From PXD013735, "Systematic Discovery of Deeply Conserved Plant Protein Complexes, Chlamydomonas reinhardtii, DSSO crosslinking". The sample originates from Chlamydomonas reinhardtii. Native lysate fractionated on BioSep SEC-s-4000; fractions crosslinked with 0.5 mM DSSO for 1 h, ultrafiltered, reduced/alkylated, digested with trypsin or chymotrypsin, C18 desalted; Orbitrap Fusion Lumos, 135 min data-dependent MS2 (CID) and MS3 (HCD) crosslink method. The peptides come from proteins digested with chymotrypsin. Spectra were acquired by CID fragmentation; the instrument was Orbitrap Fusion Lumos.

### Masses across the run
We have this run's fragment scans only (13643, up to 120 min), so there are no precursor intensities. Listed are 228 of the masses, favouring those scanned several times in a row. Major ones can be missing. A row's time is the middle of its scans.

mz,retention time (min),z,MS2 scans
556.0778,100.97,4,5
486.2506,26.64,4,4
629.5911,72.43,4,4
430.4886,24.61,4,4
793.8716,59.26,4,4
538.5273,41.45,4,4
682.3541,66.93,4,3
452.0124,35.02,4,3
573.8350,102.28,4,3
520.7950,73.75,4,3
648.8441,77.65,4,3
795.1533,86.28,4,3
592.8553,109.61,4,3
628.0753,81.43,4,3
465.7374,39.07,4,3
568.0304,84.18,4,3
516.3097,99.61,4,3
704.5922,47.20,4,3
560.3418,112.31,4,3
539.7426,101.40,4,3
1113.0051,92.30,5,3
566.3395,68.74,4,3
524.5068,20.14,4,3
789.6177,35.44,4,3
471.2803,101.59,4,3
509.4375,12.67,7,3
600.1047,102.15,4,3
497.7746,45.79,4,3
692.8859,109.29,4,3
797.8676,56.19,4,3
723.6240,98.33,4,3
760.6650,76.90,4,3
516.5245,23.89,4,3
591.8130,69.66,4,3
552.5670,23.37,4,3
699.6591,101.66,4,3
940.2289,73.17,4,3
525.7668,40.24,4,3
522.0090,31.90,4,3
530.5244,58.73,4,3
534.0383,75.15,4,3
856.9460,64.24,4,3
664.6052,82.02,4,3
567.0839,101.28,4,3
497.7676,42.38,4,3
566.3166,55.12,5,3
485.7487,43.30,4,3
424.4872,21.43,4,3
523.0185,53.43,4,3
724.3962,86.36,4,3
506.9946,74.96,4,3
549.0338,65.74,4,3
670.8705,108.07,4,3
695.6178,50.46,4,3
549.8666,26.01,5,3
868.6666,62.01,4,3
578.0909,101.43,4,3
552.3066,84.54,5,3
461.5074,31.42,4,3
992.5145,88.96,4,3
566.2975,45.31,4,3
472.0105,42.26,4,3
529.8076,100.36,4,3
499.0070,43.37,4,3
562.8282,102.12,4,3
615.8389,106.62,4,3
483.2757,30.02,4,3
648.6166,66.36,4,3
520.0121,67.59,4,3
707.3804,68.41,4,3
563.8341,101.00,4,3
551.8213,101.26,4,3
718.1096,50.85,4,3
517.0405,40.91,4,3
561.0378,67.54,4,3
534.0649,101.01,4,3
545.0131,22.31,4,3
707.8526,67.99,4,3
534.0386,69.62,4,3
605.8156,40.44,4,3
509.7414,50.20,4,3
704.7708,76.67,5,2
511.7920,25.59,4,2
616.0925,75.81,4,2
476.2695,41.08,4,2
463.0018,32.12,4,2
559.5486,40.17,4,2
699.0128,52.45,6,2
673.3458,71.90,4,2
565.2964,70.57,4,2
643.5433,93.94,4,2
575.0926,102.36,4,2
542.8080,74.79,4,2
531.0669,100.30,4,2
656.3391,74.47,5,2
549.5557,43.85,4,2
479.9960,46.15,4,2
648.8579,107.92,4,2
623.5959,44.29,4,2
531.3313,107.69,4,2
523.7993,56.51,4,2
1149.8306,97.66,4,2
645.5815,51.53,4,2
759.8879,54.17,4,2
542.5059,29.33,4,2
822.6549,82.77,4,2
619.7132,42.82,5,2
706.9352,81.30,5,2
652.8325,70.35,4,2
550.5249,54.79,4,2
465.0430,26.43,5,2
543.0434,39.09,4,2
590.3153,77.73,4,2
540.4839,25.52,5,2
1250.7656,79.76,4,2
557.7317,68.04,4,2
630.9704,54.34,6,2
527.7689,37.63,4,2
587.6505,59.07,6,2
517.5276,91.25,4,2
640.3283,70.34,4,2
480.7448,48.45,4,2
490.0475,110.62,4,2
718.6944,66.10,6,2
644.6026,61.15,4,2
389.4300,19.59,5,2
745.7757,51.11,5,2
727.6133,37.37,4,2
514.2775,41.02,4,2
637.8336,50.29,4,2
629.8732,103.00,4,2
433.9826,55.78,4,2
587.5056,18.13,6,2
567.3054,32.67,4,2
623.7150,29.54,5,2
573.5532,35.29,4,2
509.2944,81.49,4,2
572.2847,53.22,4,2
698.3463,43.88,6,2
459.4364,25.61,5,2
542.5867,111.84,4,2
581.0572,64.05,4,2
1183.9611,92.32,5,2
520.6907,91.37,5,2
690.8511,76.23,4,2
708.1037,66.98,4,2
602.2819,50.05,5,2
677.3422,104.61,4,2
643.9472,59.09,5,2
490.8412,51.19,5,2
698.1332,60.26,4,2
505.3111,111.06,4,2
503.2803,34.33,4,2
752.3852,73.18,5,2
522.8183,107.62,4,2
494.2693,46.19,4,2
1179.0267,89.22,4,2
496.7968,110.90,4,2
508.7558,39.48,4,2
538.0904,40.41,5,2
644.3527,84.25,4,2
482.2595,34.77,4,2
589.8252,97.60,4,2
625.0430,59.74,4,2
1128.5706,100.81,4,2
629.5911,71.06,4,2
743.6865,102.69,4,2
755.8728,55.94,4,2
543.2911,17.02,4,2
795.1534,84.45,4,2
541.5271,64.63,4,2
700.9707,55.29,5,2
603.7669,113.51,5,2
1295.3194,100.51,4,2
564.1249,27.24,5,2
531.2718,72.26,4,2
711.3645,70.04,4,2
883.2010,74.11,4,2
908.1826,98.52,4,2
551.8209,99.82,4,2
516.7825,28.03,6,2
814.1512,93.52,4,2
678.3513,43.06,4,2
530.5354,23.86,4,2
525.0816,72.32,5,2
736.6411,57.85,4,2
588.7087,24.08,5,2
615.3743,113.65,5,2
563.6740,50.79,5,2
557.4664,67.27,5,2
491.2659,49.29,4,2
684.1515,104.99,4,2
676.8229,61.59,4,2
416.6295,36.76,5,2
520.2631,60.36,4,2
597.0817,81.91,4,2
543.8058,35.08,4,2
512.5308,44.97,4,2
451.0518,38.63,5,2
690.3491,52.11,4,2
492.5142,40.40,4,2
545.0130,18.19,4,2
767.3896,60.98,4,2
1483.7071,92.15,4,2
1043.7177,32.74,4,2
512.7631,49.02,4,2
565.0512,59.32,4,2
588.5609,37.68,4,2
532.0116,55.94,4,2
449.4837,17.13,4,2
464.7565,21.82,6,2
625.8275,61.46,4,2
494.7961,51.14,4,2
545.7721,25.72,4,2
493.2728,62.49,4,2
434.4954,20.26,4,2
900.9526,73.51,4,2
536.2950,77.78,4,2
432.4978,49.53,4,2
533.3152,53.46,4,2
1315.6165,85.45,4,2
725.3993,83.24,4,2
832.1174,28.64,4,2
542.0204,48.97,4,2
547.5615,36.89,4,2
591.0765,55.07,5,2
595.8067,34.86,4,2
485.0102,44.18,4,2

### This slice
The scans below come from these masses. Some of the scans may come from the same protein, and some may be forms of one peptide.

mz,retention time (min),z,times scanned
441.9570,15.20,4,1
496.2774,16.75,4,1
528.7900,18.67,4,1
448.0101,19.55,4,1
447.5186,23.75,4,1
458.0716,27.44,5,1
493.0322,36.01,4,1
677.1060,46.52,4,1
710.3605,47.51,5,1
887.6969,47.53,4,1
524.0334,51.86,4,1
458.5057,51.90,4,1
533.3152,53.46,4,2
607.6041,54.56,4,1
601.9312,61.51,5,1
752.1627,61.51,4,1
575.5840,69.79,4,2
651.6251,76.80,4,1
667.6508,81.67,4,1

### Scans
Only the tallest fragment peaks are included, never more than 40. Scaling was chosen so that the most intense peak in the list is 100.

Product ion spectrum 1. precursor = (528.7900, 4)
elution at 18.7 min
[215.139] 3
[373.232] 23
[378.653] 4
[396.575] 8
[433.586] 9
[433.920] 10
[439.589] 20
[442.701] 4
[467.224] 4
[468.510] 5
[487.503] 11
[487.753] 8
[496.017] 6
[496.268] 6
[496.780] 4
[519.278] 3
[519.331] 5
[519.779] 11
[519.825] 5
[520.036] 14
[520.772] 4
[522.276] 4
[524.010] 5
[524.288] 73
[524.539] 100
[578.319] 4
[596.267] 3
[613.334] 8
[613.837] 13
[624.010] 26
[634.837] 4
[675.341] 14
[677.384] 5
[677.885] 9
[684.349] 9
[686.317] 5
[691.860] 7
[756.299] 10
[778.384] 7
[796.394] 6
Fragment matches:
215.14  a2
373.23  y6^2
396.58  y10^3
439.59  y11^3
524.29  precursor-18^4
524.54  precursor-17^4
624.01  y17^3
675.34  b13-18^2
684.35  b13^2
778.38  b8-18
796.39  b8
Best candidate: ELPRGAGDEGKKESKIERL [60%]

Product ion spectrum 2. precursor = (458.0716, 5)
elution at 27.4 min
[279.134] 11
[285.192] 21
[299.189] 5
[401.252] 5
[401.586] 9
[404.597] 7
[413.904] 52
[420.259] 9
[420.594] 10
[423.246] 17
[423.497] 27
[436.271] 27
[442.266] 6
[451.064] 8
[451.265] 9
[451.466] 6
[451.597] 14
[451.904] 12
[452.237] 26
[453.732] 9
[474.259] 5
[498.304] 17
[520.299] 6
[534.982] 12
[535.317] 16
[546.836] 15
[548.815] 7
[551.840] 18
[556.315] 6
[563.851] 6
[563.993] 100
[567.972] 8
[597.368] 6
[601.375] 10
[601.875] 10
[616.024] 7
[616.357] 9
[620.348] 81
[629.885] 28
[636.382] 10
Fragment matches:
299.19  b6^2
498.30  b5
534.98  y15^3
535.32  y15^3 iso1
563.99  y16^3
597.37  b6
616.02  y18^3
616.36  y18^3 iso1
Best candidate: KIAQGVSGAVKDKGSIRKTVPF [60%]

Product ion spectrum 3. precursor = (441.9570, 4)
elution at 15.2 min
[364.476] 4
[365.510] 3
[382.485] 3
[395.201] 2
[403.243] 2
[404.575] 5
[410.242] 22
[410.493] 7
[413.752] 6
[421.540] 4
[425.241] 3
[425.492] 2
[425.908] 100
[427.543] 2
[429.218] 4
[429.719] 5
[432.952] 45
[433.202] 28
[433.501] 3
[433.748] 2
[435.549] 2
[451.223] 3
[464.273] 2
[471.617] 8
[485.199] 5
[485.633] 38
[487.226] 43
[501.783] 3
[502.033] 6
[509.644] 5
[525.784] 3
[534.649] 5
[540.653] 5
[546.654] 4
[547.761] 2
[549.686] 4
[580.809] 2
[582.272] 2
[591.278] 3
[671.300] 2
Fragment matches: none
Best candidate: no reliable match

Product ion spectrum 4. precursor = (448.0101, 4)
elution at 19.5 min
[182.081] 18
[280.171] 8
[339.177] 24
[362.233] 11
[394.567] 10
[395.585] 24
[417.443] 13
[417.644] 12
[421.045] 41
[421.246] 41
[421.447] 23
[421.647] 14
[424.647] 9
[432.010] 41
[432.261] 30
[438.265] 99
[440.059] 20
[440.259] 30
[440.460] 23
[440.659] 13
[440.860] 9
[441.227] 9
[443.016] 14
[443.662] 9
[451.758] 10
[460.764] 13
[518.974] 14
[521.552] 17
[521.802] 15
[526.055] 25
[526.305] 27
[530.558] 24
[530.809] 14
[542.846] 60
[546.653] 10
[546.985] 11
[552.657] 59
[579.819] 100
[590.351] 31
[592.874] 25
Fragment matches: none
Best candidate: unknown

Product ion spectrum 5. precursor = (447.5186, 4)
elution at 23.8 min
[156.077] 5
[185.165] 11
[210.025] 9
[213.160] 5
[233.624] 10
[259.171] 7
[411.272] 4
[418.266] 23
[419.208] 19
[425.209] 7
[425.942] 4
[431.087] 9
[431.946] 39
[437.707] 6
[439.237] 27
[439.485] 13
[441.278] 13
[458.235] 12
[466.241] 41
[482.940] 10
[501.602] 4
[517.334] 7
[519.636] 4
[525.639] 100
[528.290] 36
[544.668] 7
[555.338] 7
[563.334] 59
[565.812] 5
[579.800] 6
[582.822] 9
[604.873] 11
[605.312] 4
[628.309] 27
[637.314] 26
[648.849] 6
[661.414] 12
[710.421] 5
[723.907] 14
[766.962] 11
Fragment matches:
156.08  y1
185.17  a2
213.16  b2
233.62  y4^2
411.27  int KPGK
441.28  b13^3
466.24  y4
482.94  y14^3
525.64  y15^3
544.67  b16^3
563.33  y16^3
582.82  y11^2
604.87  b12^2
661.41  b13^2
723.91  y14^2
766.96  b15^2
Best candidate: VIKPGKGTKLGEIPNVH [99%]

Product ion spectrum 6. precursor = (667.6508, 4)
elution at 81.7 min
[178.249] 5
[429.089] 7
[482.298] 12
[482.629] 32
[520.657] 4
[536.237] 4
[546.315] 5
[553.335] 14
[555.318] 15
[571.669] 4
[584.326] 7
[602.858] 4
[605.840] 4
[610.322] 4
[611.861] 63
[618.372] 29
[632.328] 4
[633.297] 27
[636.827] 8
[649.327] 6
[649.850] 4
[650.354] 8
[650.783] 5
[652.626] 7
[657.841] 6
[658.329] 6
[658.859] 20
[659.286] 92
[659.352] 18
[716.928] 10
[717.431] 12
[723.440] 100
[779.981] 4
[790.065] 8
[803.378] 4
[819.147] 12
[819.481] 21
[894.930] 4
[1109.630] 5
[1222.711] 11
Fragment matches:
482.63  y13^3
546.32  b11-18^2
555.32  b11^2
602.86  b12-18^2
611.86  b12^2
618.37  y11^2
716.93  b14^2
717.43  b14^2 iso1
723.44  y13^2
779.98  y14^2
819.15  y23^3
819.48  y23^3 iso1
1109.63  b11
1222.71  b12
Best candidate: VLDVPRLSASALPLPPPEQLKVSKL [60%]

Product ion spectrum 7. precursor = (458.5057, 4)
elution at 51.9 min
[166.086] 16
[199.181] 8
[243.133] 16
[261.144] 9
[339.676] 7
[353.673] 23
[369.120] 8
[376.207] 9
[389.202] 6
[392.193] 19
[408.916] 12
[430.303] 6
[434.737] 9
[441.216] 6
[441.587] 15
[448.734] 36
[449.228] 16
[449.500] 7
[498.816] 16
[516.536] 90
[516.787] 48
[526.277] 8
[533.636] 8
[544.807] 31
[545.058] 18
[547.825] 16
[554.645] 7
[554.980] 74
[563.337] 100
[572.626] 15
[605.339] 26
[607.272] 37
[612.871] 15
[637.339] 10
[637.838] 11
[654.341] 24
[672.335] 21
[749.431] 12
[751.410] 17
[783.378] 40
Fragment matches:
166.09  y1
353.67  b6^2
408.92  y11^3
498.82  y9^2
563.34  y10^2
607.27  b5
612.87  y11^2
Best candidate: KGYEEVEVPALKPKPF [90%]

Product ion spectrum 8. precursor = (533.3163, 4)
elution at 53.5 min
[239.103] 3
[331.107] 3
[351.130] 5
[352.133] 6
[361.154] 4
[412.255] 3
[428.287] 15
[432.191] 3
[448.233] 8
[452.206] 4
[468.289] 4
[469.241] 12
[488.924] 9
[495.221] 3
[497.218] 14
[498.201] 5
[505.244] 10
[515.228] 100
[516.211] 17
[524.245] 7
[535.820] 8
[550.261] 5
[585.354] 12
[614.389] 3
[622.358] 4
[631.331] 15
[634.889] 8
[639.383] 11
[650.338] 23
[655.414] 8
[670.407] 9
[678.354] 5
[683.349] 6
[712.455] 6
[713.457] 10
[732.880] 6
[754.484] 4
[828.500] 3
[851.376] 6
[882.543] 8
Fragment matches:
535.82  y10^2
550.26  b5
585.35  y11^2
614.39  y6-18
634.89  y12^2
670.41  y13^2
678.35  b6
Best candidate: [Acetyl]-AEHGLKIAVVGPQRTGKTLL [90%]

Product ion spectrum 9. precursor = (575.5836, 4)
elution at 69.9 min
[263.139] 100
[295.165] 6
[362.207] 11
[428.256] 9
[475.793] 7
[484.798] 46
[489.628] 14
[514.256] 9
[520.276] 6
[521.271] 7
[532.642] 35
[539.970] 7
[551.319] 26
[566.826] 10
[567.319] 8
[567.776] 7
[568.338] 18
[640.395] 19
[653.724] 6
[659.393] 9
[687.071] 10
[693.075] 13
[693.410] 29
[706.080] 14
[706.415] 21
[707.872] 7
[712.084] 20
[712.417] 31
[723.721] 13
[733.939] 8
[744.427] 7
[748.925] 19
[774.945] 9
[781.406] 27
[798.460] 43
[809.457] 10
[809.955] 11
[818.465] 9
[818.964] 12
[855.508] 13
Fragment matches:
551.32  y5
640.40  b12^2
659.39  b19^3
693.08  b20^3
693.41  b20^3 iso1
712.08  b21^3
712.42  b21^3 iso1
744.43  y14^2
774.95  b15^2
809.46  b16-18^2
809.96  b16-17^2
818.47  b16^2
818.96  b16^2 iso1
Best candidate: VASLVADRRVIVPGDSLKVTGF [90%]

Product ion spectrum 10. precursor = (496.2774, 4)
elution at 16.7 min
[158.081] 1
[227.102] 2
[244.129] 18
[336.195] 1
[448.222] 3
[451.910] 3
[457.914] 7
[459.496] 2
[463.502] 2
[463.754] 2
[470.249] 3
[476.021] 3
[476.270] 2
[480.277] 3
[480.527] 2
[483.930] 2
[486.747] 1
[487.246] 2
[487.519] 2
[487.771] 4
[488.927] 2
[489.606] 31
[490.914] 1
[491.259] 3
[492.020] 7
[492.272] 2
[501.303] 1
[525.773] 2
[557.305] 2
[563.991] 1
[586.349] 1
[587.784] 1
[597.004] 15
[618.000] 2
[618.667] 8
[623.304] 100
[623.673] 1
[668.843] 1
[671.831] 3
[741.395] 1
Fragment matches:
451.91  b12^3
480.28  precursor-64^4
480.53  precursor-64^4 iso1
492.02  precursor-17^4
492.27  precursor-17^4 iso1
501.30  y5
618.67  y17^3
668.84  b12-17^2
741.40  b13^2
Best candidate: KAGM[Oxidation]THIVRDVEKPGSKL [60%]

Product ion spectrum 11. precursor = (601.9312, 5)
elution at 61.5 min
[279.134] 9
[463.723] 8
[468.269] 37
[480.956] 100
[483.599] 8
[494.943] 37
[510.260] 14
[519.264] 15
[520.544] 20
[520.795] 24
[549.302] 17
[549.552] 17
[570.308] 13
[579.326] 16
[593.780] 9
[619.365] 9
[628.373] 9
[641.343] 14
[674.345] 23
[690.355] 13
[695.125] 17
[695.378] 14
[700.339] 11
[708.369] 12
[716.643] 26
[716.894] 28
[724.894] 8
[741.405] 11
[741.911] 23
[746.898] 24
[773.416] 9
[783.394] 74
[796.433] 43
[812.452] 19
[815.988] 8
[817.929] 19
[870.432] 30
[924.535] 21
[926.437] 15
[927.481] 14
Fragment matches:
480.96  y13^3
619.37  y11-18^2
628.37  y11^2
674.35  y6
773.42  y7
783.39  b15^2
812.45  b8
927.48  b9
Best candidate: AADVKIVDDSHISVDGKQIKIVSSRDPL [60%]

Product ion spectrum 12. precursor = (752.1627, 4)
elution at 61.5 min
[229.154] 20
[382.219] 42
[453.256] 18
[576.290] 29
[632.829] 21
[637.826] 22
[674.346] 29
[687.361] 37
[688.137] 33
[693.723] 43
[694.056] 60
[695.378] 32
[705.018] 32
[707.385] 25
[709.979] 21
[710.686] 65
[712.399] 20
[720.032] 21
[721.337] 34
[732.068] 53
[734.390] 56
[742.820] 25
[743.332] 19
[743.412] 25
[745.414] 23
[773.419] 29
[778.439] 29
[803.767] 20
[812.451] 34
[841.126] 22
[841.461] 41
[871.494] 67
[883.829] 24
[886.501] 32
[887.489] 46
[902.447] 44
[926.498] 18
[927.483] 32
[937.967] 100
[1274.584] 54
Fragment matches:
229.15  y2
576.29  b11^2
632.83  b12^2
674.35  y6
693.72  y19^3
694.06  y19^3 iso1
707.39  b20^3
732.07  y20^3
773.42  y7
778.44  y14^2
812.45  b8
841.13  y23^3
841.46  y23^3 iso1
871.49  y16^2
883.83  y24^3
886.50  y8
926.50  b26^3
927.48  b9
Best candidate: AADVKIVDDSHISVDGKQIKIVSSRDPL [90%]

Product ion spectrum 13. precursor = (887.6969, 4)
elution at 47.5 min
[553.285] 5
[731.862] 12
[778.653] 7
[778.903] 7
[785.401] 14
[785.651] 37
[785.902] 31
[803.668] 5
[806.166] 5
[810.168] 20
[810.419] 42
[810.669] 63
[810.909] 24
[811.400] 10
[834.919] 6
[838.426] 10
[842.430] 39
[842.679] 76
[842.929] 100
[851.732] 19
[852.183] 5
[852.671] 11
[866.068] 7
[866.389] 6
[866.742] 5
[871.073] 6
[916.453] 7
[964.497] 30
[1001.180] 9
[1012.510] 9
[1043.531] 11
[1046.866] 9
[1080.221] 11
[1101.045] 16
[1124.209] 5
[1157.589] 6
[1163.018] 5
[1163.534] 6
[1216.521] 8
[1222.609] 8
Fragment matches:
553.29  b12^2
731.86  b15^2
842.93  y15-17^2
852.18  y32^4
964.50  y17^2
1001.18  b30^3
1043.53  y19^2
1046.87  b31^3
1101.05  y20^2
1157.59  y21^2
Best candidate: AAAGGSVGKKYDEIDSAPEEKARGITINTAHVEY [60%]

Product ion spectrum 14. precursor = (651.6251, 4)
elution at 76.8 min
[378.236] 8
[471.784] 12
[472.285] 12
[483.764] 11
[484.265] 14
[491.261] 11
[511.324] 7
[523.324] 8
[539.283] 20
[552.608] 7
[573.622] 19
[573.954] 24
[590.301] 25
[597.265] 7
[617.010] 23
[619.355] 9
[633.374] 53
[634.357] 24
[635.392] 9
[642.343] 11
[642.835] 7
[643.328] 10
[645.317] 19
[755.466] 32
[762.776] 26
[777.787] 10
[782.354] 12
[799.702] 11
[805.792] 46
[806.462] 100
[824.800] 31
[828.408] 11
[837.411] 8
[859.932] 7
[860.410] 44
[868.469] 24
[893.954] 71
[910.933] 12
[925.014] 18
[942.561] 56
Fragment matches:
378.24  y7^2
617.01  b18^3
755.47  y7
762.78  b22^3
805.79  b23^3
806.46  y23^3
824.80  b24^3
868.47  b17^2
925.01  b18^2
Best candidate: SVSPVVRVAVEPKNASDLPKLVEGL [90%]

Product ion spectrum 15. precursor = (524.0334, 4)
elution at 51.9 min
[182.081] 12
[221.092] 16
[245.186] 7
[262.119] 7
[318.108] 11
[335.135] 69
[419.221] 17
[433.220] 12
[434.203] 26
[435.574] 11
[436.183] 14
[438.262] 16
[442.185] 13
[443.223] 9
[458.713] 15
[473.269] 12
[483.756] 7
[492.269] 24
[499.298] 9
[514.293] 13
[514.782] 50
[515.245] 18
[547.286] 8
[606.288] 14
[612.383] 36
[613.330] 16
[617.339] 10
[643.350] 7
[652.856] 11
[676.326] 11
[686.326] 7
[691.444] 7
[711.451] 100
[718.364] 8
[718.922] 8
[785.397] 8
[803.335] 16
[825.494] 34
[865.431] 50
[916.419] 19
Fragment matches: none
Best candidate: unknown

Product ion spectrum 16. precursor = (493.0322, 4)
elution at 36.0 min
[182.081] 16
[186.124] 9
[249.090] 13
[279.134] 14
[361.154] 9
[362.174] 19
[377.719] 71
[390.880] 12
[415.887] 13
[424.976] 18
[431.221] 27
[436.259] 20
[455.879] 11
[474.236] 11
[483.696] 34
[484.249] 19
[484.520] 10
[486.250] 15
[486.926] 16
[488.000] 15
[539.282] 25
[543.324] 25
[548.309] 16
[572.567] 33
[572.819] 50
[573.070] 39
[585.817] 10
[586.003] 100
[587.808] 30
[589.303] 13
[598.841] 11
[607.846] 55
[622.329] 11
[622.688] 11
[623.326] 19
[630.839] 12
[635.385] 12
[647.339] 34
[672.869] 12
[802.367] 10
Fragment matches:
186.12  a2
436.26  y8^2
548.31  y15^3
586.00  y16^3
Best candidate: NVIGRLKSDDKELSGKPL [60%]

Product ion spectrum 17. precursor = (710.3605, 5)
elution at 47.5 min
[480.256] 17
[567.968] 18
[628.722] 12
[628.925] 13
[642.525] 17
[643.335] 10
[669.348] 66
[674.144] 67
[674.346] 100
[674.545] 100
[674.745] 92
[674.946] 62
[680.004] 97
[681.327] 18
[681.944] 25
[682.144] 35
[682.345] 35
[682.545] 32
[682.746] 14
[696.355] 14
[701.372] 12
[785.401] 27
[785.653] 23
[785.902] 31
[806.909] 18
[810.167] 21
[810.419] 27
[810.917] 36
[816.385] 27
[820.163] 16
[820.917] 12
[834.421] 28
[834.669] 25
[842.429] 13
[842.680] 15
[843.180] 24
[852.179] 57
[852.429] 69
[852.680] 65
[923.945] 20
Fragment matches:
567.97  y15^3
643.34  y17^3
674.35  b14^2
681.94  y32^5
682.14  y32^5 iso1
682.35  b9-17
834.42  b25^3
923.95  b19^2
Best candidate: AAAGGSVGKKYDEIDSAPEEKARGITINTAHVEY [60%]

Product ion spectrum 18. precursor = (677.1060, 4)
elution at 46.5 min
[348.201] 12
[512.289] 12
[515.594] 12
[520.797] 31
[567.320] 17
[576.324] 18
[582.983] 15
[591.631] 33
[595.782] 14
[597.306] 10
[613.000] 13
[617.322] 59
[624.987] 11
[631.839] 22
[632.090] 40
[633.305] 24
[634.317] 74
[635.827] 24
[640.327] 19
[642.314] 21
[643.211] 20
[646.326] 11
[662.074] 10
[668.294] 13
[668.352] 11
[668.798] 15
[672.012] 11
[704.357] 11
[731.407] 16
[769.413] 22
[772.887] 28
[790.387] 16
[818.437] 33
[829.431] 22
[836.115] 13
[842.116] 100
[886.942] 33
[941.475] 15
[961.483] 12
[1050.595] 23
Fragment matches:
769.41  b22^3
790.39  y15-17^2
818.44  b23^3
842.12  b24^3
941.48  y8
Best candidate: GVKKAHLM[Oxidation]EVQVNGGTVAQKVDFAY [60%]

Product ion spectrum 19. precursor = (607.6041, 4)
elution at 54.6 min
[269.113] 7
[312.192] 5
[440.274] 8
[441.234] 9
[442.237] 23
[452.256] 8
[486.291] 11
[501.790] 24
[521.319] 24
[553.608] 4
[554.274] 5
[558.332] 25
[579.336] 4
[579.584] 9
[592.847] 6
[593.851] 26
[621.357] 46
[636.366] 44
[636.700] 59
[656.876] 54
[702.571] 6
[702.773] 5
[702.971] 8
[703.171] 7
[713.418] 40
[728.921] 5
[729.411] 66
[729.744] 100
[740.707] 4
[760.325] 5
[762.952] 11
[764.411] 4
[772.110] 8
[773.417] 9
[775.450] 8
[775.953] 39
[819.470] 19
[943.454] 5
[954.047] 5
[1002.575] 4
Fragment matches:
452.26  b9^2
486.29  y9^2
501.79  b10^2
521.32  b5
558.33  b11^2
579.34  y23^4
579.58  y23^4 iso1
592.85  y11^2
593.85  b12^2
621.36  y12^2
636.37  y19^3
636.70  y19^3 iso1
656.88  y13^2
713.42  y14^2
728.92  b15^2
729.41  y22^3
729.74  y22^3 iso1
762.95  y15^2
772.11  y23^3
954.05  y19^2
1002.58  b10
Best candidate: IKAAHPGLDVIAGNVVTGAQARRL [90%]

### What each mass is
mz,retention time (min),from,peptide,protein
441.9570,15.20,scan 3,unassigned,-
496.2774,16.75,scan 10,KAGM[Oxidation]THIVRDVEKPGSKL (uncertain),"Uncharacterized protein (A8ID84), if the peptide is right"
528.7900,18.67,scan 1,ELPRGAGDEGKKESKIERL (uncertain),"DEK-C domain-containing protein (A8JH97), if the peptide is right"
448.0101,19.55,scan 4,unassigned,-
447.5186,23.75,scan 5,VIKPGKGTKLGEIPNVH,DEK-C domain-containing protein (A8JH97)
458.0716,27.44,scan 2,KIAQGVSGAVKDKGSIRKTVPF (uncertain),"Inosine-5'-monophosphate dehydrogenase (A8JAP7), if the peptide is right"
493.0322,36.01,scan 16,NVIGRLKSDDKELSGKPL (uncertain),"Elongation factor Tu, chloroplastic (A8JHX9), if the peptide is right"
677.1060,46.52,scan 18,GVKKAHLM[Oxidation]EVQVNGGTVAQKVDFAY (uncertain),"Uncharacterized protein (A8ID84), if the peptide is right"
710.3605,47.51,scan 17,AAAGGSVGKKYDEIDSAPEEKARGITINTAHVEY (uncertain),"tufA, if the peptide is right"
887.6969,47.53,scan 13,AAAGGSVGKKYDEIDSAPEEKARGITINTAHVEY (uncertain),"tufA, if the peptide is right"
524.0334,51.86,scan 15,unassigned,-
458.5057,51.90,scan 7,KGYEEVEVPALKPKPF,Uncharacterized protein (A0A2K3CS00)
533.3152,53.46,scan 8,[Acetyl]-AEHGLKIAVVGPQRTGKTLL,FAP9
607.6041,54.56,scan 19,IKAAHPGLDVIAGNVVTGAQARRL,Inosine-5'-monophosphate dehydrogenase (A8JAP7)
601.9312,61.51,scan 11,AADVKIVDDSHISVDGKQIKIVSSRDPL (uncertain),"GAPA, if the peptide is right"
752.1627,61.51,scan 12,AADVKIVDDSHISVDGKQIKIVSSRDPL,GAPA
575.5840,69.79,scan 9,VASLVADRRVIVPGDSLKVTGF,Alpha-2-macroglobulin domain-containing protein (A0A2K3CVV5)
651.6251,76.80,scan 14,SVSPVVRVAVEPKNASDLPKLVEGL,"Elongation factor Tu, chloroplastic (A8JHX9)"
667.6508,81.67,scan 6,VLDVPRLSASALPLPPPEQLKVSKL (uncertain),"Alpha-2-macroglobulin domain-containing protein (A0A2K3CVV5), if the peptide is right"